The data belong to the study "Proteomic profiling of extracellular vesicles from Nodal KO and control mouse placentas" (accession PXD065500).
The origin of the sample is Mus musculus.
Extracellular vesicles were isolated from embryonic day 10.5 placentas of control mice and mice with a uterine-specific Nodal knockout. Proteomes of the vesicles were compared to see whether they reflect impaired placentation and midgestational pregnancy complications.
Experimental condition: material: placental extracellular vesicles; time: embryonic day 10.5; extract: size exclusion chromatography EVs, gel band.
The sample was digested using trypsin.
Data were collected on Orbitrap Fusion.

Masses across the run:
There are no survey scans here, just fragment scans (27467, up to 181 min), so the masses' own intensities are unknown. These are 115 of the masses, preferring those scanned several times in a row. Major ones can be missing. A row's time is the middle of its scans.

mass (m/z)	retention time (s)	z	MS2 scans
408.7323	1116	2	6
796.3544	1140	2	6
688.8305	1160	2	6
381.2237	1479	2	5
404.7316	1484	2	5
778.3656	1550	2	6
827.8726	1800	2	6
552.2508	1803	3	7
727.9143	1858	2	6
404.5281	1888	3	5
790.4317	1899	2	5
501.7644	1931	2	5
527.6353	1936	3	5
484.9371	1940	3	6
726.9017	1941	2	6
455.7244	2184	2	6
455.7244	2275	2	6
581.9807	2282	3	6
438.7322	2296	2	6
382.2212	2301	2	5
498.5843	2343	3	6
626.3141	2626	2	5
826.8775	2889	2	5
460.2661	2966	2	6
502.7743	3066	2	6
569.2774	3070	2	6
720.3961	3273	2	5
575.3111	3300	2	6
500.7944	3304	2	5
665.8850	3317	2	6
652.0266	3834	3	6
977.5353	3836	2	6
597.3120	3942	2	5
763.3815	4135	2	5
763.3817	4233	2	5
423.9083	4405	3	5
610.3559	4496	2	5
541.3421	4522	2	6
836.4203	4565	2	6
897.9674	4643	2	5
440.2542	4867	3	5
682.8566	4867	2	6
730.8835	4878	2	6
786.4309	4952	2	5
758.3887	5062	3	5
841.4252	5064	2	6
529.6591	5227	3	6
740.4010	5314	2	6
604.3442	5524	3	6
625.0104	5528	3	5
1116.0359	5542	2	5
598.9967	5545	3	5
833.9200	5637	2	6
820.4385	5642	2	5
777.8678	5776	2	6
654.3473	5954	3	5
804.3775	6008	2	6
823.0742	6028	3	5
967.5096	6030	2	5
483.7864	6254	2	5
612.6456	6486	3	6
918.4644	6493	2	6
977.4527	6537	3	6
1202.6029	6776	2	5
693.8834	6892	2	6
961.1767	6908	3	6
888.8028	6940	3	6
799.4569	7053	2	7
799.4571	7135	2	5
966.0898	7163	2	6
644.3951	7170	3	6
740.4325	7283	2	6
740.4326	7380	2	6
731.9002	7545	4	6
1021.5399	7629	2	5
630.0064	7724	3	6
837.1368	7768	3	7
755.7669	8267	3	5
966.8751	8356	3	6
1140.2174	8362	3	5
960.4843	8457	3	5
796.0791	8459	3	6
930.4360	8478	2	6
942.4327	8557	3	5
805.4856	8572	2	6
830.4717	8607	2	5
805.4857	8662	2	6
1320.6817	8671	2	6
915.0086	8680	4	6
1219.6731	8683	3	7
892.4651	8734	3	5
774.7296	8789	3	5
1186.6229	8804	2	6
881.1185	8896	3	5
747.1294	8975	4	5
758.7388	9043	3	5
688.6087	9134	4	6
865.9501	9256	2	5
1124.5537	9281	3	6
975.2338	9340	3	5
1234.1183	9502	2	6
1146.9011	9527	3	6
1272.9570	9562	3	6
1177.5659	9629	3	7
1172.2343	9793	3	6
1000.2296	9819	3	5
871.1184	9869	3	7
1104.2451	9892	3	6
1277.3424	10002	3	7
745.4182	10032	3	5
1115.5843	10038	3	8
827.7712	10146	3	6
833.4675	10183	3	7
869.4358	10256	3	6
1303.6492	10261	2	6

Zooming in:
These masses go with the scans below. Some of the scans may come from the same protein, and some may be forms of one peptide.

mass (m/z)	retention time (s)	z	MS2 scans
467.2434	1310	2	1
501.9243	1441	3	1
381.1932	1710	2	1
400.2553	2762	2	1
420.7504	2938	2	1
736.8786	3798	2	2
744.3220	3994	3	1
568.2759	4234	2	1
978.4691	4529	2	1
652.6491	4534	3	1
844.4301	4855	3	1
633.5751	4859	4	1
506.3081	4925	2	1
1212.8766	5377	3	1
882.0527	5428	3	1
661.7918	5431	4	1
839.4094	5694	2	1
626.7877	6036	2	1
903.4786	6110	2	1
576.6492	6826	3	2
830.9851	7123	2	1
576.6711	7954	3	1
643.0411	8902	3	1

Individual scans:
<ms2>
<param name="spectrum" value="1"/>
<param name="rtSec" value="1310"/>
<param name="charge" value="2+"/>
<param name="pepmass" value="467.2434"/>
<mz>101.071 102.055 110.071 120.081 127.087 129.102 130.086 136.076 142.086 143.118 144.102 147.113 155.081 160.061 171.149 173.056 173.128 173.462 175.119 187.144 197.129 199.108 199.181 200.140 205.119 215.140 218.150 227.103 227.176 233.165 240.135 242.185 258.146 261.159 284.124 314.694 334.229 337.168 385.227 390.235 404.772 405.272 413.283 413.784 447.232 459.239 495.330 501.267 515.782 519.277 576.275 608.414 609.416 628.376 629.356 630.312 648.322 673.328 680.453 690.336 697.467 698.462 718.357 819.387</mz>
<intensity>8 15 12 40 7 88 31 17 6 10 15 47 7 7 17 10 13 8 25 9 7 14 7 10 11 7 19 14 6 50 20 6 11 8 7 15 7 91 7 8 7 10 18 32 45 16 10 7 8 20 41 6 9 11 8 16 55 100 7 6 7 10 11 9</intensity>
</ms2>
Leading candidate: FIPEGSQR
Chance of being right: 80%
Labelled peaks:
673.328  y6
337.168  y6++
233.165  a2
447.232  y4
576.275  y5
120.081  immonium F
175.119  y1
102.055  immonium E
261.159  b2
101.071  immonium Q
284.124  internal PEG

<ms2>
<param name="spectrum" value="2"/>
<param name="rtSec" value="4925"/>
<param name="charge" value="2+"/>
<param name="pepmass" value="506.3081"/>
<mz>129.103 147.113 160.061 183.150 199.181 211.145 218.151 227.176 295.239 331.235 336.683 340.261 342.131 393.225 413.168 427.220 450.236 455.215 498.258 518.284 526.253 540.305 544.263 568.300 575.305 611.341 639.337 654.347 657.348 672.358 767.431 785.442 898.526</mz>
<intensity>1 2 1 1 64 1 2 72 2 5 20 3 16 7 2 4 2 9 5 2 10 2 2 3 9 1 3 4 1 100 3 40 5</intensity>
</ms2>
Leading candidate: LLDELPIAK
Chance of being right: 99%
Labelled peaks:
227.176  b2
199.181  a2
785.442  y7
455.215  internal DELP
393.225  y7++
898.526  y8
331.235  y3
767.431  y7-H2O
218.151  y2
147.113  y1
211.145  internal LP
183.150  internal LP-CO
129.103  y1-H2O

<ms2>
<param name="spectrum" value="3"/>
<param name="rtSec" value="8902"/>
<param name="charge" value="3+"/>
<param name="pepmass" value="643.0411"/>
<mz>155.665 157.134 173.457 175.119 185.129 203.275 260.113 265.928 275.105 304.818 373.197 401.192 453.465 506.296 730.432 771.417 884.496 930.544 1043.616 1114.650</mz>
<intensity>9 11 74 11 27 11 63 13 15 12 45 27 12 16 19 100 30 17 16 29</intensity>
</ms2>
Leading candidate: LALC[+58.0055]LAGLALSLYALHVK
Chance of being right: 90%
Labelled peaks:
884.496  b9
1114.650  y10
185.129  b2
730.432  y6
930.544  y8
1043.616  y9
157.134  a2

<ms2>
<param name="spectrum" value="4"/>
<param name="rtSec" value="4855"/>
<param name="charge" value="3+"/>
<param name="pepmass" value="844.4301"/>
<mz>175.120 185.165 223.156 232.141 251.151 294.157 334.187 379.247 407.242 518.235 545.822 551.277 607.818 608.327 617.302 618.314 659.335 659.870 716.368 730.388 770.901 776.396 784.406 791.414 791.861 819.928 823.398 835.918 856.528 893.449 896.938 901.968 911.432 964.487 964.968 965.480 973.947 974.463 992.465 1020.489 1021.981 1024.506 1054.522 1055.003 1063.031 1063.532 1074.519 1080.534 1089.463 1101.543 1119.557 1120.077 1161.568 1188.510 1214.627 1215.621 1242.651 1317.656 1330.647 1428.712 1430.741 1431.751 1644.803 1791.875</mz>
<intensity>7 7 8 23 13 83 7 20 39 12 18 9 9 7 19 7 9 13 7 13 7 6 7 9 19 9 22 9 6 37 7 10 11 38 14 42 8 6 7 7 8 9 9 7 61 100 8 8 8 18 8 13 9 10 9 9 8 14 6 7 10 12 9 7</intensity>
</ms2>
Leading candidate: VGHIPVHFTDVDLHAYIVGNDGR
Chance of being right: 99%
Labelled peaks:
1063.532  y19++ M+1
294.157  b3
1063.031  y19++
965.480  y9 M+1
407.242  b4
964.487  y9
893.449  y8
232.141  y2
379.247  a4
617.302  y6
1101.543  y10
1317.656  b12
964.968  y17++
730.388  y7
251.151  internal HI
1431.751  b13 M+1
518.235  y5
1430.741  b13
607.818  y11++
819.928  b15++
659.335  b12++
551.277  y10++
1644.803  y15
1054.522  y19-NH3++
1215.621  y11 M+1
1214.627  y11
223.156  internal HI-CO
618.314  y6 M+1
784.406  b14++
608.327  y11++ M+1
334.187  internal PVH
175.120  y1
1791.875  y16

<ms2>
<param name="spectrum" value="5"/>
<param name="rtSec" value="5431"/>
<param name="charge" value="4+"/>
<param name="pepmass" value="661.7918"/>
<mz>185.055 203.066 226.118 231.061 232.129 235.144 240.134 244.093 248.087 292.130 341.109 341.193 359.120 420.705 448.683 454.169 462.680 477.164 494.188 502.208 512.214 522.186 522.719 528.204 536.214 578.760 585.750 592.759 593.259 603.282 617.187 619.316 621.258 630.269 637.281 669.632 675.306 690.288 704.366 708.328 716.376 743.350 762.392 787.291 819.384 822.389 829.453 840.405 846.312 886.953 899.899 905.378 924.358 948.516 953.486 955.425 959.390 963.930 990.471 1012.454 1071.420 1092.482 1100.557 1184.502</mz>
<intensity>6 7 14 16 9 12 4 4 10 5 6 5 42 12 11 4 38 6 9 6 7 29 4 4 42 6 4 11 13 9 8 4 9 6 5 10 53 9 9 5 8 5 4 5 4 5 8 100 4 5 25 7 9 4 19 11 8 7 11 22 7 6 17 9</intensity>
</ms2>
Leading candidate: DDQYVPQC[+58.0055]DDLGHFIPLQC[+58.0055]HGK
Chance of being right: 90%
Labelled peaks:
840.405  y7
675.306  y17+++
359.120  b3
522.186  b4
899.899  y15++
1012.454  y17++
953.486  y8
1100.557  y9
231.061  b2
226.118  internal PQ
593.259  a5
420.705  y7++
955.425  y16-NH3++
704.366  y12++
494.188  a4
621.258  b5
617.187  internal PQC[+58.0055]DD
963.930  y16++
203.066  a2
502.208  y4
341.109  b3-H2O
630.269  y5
341.193  y3
708.328  y18+++
637.281  internal PLQC[+58.0055]H
292.130  internal QY
743.350  y6
819.384  y14++
244.093  internal DQ
619.316  y10++

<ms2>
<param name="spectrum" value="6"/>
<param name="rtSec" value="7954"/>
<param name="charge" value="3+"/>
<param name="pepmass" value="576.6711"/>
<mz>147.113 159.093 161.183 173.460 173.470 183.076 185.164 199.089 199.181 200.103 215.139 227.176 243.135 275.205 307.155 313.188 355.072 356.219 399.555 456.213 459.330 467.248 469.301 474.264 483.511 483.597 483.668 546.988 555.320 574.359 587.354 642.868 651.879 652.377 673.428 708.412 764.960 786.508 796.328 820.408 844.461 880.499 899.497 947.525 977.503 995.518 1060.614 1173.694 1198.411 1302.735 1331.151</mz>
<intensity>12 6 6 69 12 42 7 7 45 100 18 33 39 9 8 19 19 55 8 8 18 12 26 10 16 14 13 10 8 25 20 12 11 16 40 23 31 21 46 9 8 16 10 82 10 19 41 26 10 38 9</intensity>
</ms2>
Leading candidate: AQIIELLC[+58.0055]IVDALKK
Chance of being right: 90%
Labelled peaks:
200.103  b2
947.525  y8
356.219  internal IIE
199.181  internal II-CO
183.076  b2-NH3
1060.614  y9
673.428  y6
243.135  internal IE
1302.735  y11
227.176  internal II
764.960  y13++
469.301  internal IIEL
1173.694  y10
574.359  y5
708.412  y12++
786.508  y7
587.354  y10++
313.188  b3
215.139  internal IE-CO
459.330  y4
652.377  y11++ M+1
642.868  y11-H2O++
147.113  y1
651.879  y11++
474.264  y8++
275.205  y2
555.320  b5

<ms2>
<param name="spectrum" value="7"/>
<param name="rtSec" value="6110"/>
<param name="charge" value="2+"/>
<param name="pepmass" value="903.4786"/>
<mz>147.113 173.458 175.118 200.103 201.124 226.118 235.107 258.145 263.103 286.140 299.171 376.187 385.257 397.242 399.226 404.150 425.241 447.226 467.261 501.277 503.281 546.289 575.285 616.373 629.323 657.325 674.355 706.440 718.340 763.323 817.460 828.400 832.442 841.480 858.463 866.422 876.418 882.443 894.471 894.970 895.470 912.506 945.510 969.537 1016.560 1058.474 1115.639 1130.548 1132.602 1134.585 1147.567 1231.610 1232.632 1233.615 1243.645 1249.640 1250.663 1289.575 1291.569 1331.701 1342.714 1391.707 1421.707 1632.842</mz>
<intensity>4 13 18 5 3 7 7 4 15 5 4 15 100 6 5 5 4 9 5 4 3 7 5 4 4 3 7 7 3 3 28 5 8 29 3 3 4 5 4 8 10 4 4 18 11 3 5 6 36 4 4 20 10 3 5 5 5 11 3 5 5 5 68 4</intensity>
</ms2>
Leading candidate: DFLAQVYGAPQLQVEK
Chance of being right: 99%
Labelled peaks:
1132.602  y10
841.480  y7
969.537  y9
376.187  b3
263.103  b2
895.470  precursor-NH3++ M+1
447.226  b4
894.970  precursor-NH3++
226.118  internal GAP
235.107  a2
674.355  b6
575.285  b5
1342.714  y12-NH3
467.261  internal PQLQ
258.145  y2-H2O
894.471  precursor-H2O++
876.418  b8-H2O
616.373  y5
147.113  y1
299.171  internal AQV
503.281  y4
657.325  b6-NH3
Probable co-eluting peptide: AYLESEVAISEELVQK, 2+, precursor 904.47. Ions: y7 832.442, y9 1016.560, y10 1115.639, y12 1331.701

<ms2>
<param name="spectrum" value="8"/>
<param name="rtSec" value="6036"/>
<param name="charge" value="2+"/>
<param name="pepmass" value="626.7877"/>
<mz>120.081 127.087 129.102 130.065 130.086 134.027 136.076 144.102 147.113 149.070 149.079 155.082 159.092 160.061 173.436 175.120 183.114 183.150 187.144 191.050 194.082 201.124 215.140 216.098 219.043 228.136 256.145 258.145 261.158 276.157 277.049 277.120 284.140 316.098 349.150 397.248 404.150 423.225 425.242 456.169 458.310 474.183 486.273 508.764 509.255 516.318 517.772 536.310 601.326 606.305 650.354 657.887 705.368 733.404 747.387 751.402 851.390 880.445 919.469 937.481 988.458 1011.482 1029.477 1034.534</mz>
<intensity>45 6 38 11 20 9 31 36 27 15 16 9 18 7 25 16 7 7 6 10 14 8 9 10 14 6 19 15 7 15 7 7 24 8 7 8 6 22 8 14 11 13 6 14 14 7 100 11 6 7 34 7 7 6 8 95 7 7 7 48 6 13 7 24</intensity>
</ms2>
Leading candidate: C[+58.0055]GPWTNLFEK
Chance of being right: 90%
Labelled peaks:
517.772  y8++
751.402  y6
937.481  y7
120.081  immonium F
129.102  y1-H2O
650.354  y5
147.113  y1
1034.534  y8
284.140  internal PW
423.225  y3
130.086  y1-NH3
256.145  internal PW-CO
159.092  immonium W
258.145  y2-H2O
276.157  y2
509.255  y8-NH3++
508.764  y8-H2O++
219.043  b2
536.310  y4
191.050  a2
216.098  internal TN
155.082  internal GP
134.027  a1
316.098  b3
277.120  internal FE
919.469  y7-H2O
261.158  internal LF
127.087  internal GP-CO
228.136  internal NL

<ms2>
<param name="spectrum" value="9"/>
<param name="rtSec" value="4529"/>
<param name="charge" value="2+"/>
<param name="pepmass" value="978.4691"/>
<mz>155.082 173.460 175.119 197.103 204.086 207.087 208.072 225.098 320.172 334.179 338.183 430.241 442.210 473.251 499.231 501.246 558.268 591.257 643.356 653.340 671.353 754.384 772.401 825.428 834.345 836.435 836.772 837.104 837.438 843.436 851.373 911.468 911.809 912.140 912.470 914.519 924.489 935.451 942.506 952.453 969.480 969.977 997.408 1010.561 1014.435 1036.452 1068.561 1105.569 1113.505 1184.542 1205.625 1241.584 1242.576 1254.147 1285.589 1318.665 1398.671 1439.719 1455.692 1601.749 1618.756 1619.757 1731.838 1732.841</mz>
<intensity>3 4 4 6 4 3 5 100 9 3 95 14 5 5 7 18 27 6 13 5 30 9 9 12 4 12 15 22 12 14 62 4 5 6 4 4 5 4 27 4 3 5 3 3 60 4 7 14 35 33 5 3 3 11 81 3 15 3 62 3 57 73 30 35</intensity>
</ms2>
Leading candidate: SHLYGITAVYPYC[+58.0055]PTGR
Chance of being right: 90%
Labelled peaks:
225.098  b2
338.183  b3
1285.589  y11
1619.757  y14 M+1
1455.692  y13
851.373  y7
1014.435  y8
1618.756  y14
1732.841  y15 M+1
1113.505  y9
1184.542  y10
671.353  b6
1731.838  y15
558.268  b5
942.506  b9
501.246  b4
1398.671  y12
430.241  y4
843.436  b8
1105.569  b10
643.356  a6
825.428  b8-H2O
754.384  b7-H2O
772.401  b7
320.172  b3-H2O
591.257  y5
197.103  a2
473.251  a4
653.340  b6-H2O
924.489  b9-H2O
914.519  a9
834.345  y7-NH3
175.119  y1
334.179  internal LYG
207.087  b2-H2O
997.408  y8-NH3

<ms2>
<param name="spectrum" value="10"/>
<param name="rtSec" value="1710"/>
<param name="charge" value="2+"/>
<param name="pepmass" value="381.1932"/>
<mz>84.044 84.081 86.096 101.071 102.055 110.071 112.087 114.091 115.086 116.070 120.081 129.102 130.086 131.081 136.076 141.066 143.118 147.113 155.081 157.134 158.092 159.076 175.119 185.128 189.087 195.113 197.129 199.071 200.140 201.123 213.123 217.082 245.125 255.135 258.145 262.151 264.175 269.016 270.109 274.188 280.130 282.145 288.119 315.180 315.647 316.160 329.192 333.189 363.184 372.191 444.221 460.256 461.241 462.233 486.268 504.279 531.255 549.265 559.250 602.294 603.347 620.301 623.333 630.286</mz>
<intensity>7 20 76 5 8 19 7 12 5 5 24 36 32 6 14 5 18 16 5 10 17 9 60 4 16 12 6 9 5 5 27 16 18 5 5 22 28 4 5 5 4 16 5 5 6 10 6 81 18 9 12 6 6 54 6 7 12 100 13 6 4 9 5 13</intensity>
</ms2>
Leading candidate: SAAAAGADK
Chance of being right: 90%
Runners-up: VEAEASR, 5%
More than one peptide fits the precursor and some of the fragments.
Labelled peaks (top candidate):
333.189  y3
129.102  y1-H2O
130.086  y1-NH3
262.151  y2
84.081  immonium K-NH3
245.125  y2-NH3
147.113  y1
444.221  y5-NH3
316.160  y3-NH3
372.191  b5
159.076  b2
131.081  a2
461.241  y5
141.066  b2-H2O
315.180  y3-H2O

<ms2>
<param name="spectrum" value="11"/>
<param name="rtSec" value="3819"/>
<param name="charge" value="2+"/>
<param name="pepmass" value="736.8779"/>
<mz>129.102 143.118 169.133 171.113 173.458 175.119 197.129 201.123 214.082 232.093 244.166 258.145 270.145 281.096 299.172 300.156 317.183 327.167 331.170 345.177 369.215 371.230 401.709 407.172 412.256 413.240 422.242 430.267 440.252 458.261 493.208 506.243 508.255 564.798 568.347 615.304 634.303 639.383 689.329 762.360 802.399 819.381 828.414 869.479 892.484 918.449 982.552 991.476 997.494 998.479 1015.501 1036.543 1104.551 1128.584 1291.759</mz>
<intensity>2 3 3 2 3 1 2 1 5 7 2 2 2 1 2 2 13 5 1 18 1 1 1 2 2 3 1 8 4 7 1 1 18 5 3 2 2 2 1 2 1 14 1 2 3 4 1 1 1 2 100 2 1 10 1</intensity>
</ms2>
Leading candidate: SSGLLPVGQQVC[+58.0055]AR
Chance of being right: 90%
Labelled peaks:
1015.501  y9
508.255  y9++
345.177  b4
819.381  y7
317.183  a4
1128.584  y10
430.267  a5
232.093  b3
458.261  b5
214.082  b3-H2O
327.167  b4-H2O
564.798  y10++
918.449  y8
440.252  b5-H2O
169.133  internal PV-CO
143.118  internal GL-CO
998.479  y9-NH3
634.303  y5
171.113  internal GL
197.129  internal PV
258.145  internal SGL
762.360  y6
407.172  y3
175.119  y1
506.243  y4
371.230  internal SGLL

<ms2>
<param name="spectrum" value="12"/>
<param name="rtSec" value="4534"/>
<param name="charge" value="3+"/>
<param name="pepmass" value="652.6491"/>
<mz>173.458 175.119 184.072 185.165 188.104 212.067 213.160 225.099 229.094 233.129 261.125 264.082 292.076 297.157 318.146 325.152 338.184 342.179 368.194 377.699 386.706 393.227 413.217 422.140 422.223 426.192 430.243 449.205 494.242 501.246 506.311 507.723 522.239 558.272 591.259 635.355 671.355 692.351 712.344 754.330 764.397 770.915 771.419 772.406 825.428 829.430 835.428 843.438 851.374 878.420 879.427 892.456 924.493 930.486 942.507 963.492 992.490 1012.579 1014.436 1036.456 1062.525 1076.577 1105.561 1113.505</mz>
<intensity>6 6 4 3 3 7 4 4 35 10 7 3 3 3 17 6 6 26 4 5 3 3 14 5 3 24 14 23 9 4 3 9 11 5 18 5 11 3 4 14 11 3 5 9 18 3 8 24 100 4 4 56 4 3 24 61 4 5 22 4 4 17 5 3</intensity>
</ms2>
The same neutral mass as scan 9, at another charge and at about the same time. Recurring here: scan 9's b9, b10, y1, y4, y5, y7, y8 and y9.
Leading candidate: SHLYGITAVYPYC[+58.0055]PTGR
Chance of being right: 90%
Labelled peaks:
851.374  y7
843.438  b8
942.507  b9
426.192  y7++
1014.436  y8
591.259  y5
825.428  b8-H2O
754.330  y6
413.217  y4-NH3
430.243  y4
671.355  b6
233.129  internal YP-CO
772.406  b7
507.723  y8++
261.125  internal YP
175.119  y1
338.184  b3
422.140  internal PYC[+58.0055]
558.272  b5
1105.561  b10
377.699  b7-H2O++
225.099  b2
924.493  b9-H2O
501.246  b4
422.223  b8++
1113.505  y9
386.706  b7++
Probable co-eluting peptide: NNLAGAEELFAR, 2+, precursor 652.83. Ions: b2 229.094, b3 342.179, y3 393.227, y4 506.311, y5 635.355, y6 764.397, y7 835.428, y8 892.456, y9 963.492, y10 1076.577

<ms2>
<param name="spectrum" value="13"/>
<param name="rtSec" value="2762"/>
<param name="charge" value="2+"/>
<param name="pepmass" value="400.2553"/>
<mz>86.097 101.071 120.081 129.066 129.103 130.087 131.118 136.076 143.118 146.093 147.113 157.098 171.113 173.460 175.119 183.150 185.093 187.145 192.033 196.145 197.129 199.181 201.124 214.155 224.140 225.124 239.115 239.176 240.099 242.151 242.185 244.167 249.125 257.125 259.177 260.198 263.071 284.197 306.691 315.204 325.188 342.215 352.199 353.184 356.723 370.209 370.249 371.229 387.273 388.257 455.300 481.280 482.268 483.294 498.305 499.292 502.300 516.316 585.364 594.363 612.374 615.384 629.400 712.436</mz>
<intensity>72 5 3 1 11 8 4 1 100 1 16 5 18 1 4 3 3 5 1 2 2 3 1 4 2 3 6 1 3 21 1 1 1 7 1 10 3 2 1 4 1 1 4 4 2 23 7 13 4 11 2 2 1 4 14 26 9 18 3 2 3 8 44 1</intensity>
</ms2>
Leading candidate: GLLQQIK
Chance of being right: 98%
Labelled peaks:
143.118  a2
86.097  immonium L/I
629.400  y5
499.292  y4-NH3
370.209  internal LQQ
242.151  internal LQ
516.316  y4
171.113  b2
147.113  y1
498.305  y4-H2O
371.229  y3-NH3
388.257  y3
129.103  y1-H2O
260.198  y2
130.087  y1-NH3
370.249  y3-H2O
257.125  internal QQ
101.071  immonium Q
315.204  y5++
214.155  internal LQ-CO
483.294  internal LLQQ
612.374  y5-NH3
284.197  b3
306.691  y5-NH3++
242.185  y2-H2O

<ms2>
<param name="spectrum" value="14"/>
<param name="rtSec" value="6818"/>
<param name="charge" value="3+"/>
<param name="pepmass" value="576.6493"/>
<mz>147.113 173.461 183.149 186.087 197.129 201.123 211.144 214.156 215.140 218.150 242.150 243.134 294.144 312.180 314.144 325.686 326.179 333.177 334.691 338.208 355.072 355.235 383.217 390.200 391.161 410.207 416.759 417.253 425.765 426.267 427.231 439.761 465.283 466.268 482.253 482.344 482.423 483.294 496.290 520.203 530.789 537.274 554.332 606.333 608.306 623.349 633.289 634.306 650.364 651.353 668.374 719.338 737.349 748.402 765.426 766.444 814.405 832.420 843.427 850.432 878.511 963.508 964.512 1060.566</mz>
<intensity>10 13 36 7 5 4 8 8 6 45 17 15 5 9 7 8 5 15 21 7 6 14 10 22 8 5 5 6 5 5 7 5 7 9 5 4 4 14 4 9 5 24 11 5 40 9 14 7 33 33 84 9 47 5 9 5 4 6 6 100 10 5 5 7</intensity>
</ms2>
Leading candidate: unknown

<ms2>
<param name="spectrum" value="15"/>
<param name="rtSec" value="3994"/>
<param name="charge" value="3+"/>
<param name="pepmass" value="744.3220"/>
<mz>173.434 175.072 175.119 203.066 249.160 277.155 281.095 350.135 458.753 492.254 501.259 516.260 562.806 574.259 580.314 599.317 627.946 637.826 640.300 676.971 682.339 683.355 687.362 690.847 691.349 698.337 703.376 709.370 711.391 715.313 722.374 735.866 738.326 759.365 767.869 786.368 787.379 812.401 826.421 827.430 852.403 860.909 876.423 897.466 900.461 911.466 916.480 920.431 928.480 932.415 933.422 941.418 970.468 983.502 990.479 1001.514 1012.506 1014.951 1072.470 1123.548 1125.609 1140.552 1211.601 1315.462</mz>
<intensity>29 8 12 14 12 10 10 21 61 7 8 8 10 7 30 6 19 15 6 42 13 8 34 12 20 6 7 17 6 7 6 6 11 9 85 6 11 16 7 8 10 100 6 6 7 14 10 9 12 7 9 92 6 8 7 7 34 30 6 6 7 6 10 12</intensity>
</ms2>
Leading candidate: SDFC[+58.0055]WC[+58.0055]VDKDGRELQGTR
Chance of being right: 90%
Labelled peaks:
860.909  y14++
941.418  y15++
767.869  y13++
458.753  y8++
676.971  y16+++
687.362  y12++
1014.951  y16++
580.314  y10++
350.135  b3
627.946  y15+++
637.826  y11++
203.066  b2
1315.462  b10
175.119  y1
738.326  precursor-H2O+++
852.403  y14-NH3++
175.072  a2
932.415  y15-H2O++
715.313  y17+++
703.376  y6
1072.470  y17++

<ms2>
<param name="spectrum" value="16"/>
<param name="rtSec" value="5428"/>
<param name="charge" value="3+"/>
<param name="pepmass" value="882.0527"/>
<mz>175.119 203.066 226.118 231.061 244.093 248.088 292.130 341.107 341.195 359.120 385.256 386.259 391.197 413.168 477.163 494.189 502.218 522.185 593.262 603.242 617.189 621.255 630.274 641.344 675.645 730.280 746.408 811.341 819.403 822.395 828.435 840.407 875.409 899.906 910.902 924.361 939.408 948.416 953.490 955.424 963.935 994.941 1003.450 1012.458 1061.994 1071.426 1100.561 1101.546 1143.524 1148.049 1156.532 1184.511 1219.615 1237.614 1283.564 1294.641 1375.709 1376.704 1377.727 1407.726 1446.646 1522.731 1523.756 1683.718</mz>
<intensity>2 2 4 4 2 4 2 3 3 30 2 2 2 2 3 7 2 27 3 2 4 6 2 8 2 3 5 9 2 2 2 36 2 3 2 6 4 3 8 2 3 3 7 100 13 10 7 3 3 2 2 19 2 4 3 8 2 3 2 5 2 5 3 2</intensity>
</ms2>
Same neutral mass as scan 5, in a different charge state and at about the same time. Shared peaks include scan 5's y5, y7, y8, y9, y14++, y15++, y16++ and y17++.
Leading candidate: DDQYVPQC[+58.0055]DDLGHFIPLQC[+58.0055]HGK
Chance of being right: 90%
Labelled peaks:
1012.458  y17++
840.407  y7
359.120  b3
522.185  b4
1061.994  y18++
953.490  y8
1294.641  y11
1003.450  y17-H2O++
1100.561  y9
494.189  a4
621.255  b5
1407.726  y12
617.189  internal PQC[+58.0055]DD
1237.614  y10
231.061  b2
226.118  internal PQ
1143.524  y19++
899.906  y15++
963.935  y16++
341.195  y3
593.262  a5
1101.546  y9 M+1
730.280  internal PQC[+58.0055]DDL
341.107  b3-H2O
955.424  y16-NH3++
203.066  a2
244.093  internal DQ
603.242  b5-H2O
292.130  internal QY
391.197  internal QYV
819.403  y14++
630.274  y5

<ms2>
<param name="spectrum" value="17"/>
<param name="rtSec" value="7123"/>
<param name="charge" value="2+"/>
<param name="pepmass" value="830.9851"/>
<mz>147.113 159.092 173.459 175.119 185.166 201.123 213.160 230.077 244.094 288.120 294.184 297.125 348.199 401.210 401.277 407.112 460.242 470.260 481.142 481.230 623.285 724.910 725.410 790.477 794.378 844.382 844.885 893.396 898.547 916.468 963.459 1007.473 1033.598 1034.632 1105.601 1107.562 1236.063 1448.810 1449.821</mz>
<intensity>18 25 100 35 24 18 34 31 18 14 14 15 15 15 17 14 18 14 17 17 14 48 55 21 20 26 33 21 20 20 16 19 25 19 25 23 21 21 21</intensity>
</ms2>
Leading candidate: IVTSNLDKFLELLR
Chance of being right: 90%
Labelled peaks:
725.410  y12++ M+1
724.910  y12++
175.119  y1
213.160  b2
1033.598  y8
185.166  a2
790.477  y6
1449.821  y12 M+1
1448.810  y12

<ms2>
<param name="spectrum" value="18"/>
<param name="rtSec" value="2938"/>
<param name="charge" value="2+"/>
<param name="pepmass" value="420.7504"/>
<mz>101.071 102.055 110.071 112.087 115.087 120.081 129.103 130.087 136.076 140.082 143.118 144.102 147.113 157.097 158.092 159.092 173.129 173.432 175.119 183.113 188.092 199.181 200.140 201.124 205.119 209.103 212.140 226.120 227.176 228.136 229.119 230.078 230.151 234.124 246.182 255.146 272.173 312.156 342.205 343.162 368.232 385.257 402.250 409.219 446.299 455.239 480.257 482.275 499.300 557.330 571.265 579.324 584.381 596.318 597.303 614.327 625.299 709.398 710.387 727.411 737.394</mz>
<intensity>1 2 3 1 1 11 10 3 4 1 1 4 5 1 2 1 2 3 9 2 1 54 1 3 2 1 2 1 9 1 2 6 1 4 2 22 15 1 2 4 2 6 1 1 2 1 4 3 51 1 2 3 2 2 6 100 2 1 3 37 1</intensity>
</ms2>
Leading candidate: LLDNLPR
Chance of being right: 90%
Labelled peaks:
614.327  y5
199.181  a2
499.300  y4
727.411  y6
255.146  y2-NH3
272.173  y2
227.176  b2
175.119  y1
597.303  y5-NH3
385.257  y3
230.078  internal DN
343.162  internal LDN
482.275  y4-NH3
201.124  internal LD-CO
710.387  y6-NH3
229.119  internal LD
158.092  y1-NH3
596.318  y5-H2O
368.232  y3-NH3
342.205  b3
200.140  internal NL-CO
228.136  internal NL
709.398  y6-H2O
112.087  immonium R-NH3

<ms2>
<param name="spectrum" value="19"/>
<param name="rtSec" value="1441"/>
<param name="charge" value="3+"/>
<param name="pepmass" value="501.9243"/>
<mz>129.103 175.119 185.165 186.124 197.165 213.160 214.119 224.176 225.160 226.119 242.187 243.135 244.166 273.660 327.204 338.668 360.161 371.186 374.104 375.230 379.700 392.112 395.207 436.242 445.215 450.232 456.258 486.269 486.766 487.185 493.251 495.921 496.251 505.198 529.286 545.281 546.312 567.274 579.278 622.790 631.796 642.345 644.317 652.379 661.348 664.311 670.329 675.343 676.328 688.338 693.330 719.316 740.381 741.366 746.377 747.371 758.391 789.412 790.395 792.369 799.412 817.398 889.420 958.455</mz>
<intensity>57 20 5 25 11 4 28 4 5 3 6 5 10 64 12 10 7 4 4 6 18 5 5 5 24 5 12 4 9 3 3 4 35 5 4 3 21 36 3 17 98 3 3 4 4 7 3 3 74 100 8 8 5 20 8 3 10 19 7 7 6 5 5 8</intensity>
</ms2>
Leading candidate: KLEC[+58.0055]TLPDGTGRR
Chance of being right: 90%
Labelled peaks:
688.338  y12++
631.796  y11++
273.660  y5++
567.274  y10++
496.251  precursor-NH3+++
546.312  y5
741.366  y7-NH3
175.119  y1
379.700  y7++
622.790  y11-H2O++
758.391  y7
486.766  y9++
958.455  b8
746.377  b6
242.187  b2
225.160  b2-NH3
436.242  y8++
243.135  internal LE
392.112  internal EC[+58.0055]T
740.381  y7-H2O
505.198  internal LEC[+58.0055]T
371.186  y7-NH3++
529.286  y5-NH3
374.104  internal EC[+58.0055]T-H2O
495.921  precursor-H2O+++
224.176  b2-H2O
747.371  b6 M+1
644.317  y6-NH3

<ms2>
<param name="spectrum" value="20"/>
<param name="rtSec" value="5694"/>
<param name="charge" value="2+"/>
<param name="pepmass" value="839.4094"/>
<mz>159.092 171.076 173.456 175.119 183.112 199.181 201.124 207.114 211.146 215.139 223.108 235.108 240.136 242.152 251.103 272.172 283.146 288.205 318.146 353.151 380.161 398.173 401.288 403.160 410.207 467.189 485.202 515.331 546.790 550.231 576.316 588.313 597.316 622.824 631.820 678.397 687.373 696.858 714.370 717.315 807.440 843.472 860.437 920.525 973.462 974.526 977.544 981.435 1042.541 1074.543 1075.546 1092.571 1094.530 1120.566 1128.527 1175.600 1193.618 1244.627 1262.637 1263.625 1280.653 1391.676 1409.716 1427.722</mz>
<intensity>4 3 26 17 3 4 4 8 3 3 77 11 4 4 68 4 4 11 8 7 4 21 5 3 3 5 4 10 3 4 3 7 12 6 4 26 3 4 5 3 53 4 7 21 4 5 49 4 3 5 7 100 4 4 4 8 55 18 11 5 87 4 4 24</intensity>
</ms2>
Leading candidate: unidentified

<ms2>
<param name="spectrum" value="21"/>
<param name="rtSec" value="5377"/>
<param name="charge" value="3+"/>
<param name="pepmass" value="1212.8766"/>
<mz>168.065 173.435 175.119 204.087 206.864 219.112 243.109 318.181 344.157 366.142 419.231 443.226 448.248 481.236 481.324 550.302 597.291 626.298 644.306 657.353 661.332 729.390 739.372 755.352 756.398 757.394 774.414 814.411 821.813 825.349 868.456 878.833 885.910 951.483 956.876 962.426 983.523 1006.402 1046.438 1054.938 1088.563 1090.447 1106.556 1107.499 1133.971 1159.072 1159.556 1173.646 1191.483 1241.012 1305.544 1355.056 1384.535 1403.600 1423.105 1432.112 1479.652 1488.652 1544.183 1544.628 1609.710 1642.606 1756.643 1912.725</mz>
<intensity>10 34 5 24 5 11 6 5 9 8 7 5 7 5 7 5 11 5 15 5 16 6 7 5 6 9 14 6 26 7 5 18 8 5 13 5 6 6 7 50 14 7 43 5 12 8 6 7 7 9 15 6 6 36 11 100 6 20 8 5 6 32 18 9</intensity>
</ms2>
Leading candidate: FAVTNQIGPVEVDSAPVGVNPC[+58.0055]YDGSHTC[+58.0055]DTTAR
Chance of being right: 90%
Labelled peaks:
1432.112  y27++
1054.938  y19++
1403.600  y26++
1642.606  y14
821.813  y14++
1488.652  y28++
878.833  y15++
1756.643  y15
661.332  b6
1305.544  y24++
644.306  b6-NH3
774.414  b7
956.876  y17++
1133.971  y21++
1423.105  y27-H2O++
219.112  b2
344.157  internal TNQ
1912.725  y17
1241.012  y23++
757.394  b7-NH3
1544.183  y29-NH3++
1046.438  y19-NH3++
448.248  y4
1191.483  y22++
825.349  y7
1090.447  y20++
419.231  b4
1609.710  y30++
756.398  b7-H2O
1006.402  y18++
814.411  b8-NH3
1384.535  y12
243.109  internal NQ
1479.652  y28-H2O++
1355.056  y25++
318.181  b3
175.119  y1
443.226  internal VTNQ

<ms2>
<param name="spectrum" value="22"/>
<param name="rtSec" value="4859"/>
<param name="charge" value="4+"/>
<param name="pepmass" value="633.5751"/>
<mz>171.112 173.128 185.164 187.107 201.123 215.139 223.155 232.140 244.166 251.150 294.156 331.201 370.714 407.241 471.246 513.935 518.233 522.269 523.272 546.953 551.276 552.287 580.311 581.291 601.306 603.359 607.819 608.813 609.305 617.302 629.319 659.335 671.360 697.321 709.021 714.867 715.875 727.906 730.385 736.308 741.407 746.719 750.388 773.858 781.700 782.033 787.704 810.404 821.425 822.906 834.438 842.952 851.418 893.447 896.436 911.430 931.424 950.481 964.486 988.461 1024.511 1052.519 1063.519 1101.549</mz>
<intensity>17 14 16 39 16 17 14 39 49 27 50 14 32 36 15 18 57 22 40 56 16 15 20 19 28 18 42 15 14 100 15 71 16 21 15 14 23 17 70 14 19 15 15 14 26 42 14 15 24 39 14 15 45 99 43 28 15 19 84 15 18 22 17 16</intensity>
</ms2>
The same neutral mass as scan 4, at another charge and at about the same time. The peaks in common include that scan's y5, y6, y7, y8, y9, y10, y10++ and y11++.
Leading candidate: VGHIPVHFTDVDLHAYIVGNDGR
Chance of being right: 99%
Labelled peaks:
617.302  y6
893.447  y8
964.486  y9
659.335  b12++
730.385  y7
518.233  y5
546.953  b15+++
294.156  b3
896.436  y16++
607.819  y11++
523.272  b14+++
822.906  y15++
232.140  y2
407.241  b4
370.714  b7++
601.306  b16+++
251.150  internal HI
715.875  b13++
603.359  b6
1101.549  y10
551.276  y10++
552.287  b10++
709.021  y19+++
608.813  y22++++
746.719  y20+++
629.319  precursor-NH3++++
714.867  y13++
223.155  internal HI-CO

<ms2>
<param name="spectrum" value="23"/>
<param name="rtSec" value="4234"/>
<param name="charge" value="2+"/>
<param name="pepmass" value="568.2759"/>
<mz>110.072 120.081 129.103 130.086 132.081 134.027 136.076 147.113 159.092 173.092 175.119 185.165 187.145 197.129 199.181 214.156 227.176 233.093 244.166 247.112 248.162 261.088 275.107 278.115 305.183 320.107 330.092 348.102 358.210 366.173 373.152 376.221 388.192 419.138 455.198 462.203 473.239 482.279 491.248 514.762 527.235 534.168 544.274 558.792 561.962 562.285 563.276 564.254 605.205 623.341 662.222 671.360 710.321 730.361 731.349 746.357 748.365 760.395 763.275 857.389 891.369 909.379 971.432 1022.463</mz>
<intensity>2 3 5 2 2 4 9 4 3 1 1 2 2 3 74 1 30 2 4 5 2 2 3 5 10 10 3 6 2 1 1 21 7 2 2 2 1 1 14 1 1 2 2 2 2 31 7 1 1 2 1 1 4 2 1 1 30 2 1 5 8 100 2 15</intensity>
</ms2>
Leading candidate: LLC[+58.0055]WADAGTK
Chance of being right: 90%
Labelled peaks:
909.379  y8
199.181  a2
562.285  y6
748.365  y7
227.176  b2
376.221  y4
1022.463  y9
491.248  y5
305.183  y3
320.107  internal C[+58.0055]W-CO
891.369  y8-H2O
388.192  b3
348.102  internal C[+58.0055]W
247.112  internal LC[+58.0055]-CO
129.103  y1-H2O
147.113  y1
159.092  immonium W
275.107  internal LC[+58.0055]
248.162  y2
455.198  y8++
534.168  internal C[+58.0055]WAD
130.086  y1-NH3
971.432  b9-H2O
419.138  internal C[+58.0055]WA
544.274  y6-H2O
730.361  y7-H2O
358.210  y4-H2O
473.239  y5-H2O
366.173  y7-NH3++
373.152  internal WAD

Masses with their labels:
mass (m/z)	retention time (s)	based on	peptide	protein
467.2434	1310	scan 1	FIPEGSQR (uncertain)	Gba1, if the peptide is right
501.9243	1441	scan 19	KLEC[+58.0055]TLPDGTGRR	Nid2
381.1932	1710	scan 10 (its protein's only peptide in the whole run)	SAAAAGADK	Brca1 (rests on one peptide)
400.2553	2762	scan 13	GLLQQIK	Mgat1
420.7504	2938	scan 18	LLDNLPR	-
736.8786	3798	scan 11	SSGLLPVGQQVC[+58.0055]AR	Tmem214
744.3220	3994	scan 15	SDFC[+58.0055]WC[+58.0055]VDKDGRELQGTR	Nid2
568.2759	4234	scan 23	LLC[+58.0055]WADAGTK	Nid2
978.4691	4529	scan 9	SHLYGITAVYPYC[+58.0055]PTGR	Nid2
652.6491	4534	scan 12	SHLYGITAVYPYC[+58.0055]PTGR	Nid2
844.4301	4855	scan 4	VGHIPVHFTDVDLHAYIVGNDGR	Nid2
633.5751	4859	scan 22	VGHIPVHFTDVDLHAYIVGNDGR	Nid2
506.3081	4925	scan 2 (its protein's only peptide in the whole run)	LLDELPIAK	Asb7 (rests on one peptide)
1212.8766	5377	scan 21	FAVTNQIGPVEVDSAPVGVNPC[+58.0055]YDGSHTC[+58.0055]DTTAR	Nid2
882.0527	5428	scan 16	DDQYVPQC[+58.0055]DDLGHFIPLQC[+58.0055]HGK	Nid2
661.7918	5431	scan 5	DDQYVPQC[+58.0055]DDLGHFIPLQC[+58.0055]HGK	Nid2
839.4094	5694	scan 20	unknown	-
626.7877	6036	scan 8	C[+58.0055]GPWTNLFEK	Ldah
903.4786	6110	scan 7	DFLAQVYGAPQLQVEK	Mgat1
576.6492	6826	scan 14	unknown	-
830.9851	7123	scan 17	IVTSNLDKFLELLR	Tmem214
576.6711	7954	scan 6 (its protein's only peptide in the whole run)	AQIIELLC[+58.0055]IVDALKK	Cd2ap (rests on one peptide)
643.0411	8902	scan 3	LALC[+58.0055]LAGLALSLYALHVK	Vkorc1

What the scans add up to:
- Scans 4, 5, 9, 12, 15, 16, 19, 21, 22 and 23: 7 peptides of Nidogen-2 (Nid2, O88322). These scans cover residues 565-587, 765-798, 1064-1103, 1315-1337 and 1386-1402 of its 1403 residues.
- Scans 7 and 13: 2 peptides of Alpha-1,3-mannosyl-glycoprotein 2-beta-N-acetylglucosaminyltransferase (Mgat1, P27808). These scans cover residues 70-76 and 359-374 of its 447 residues.
- Scans 11 and 17: 2 peptides of Transmembrane protein 214 (Tmem214, Q8BM55). These scans cover residues 233-246 and 518-531 of its 687 residues.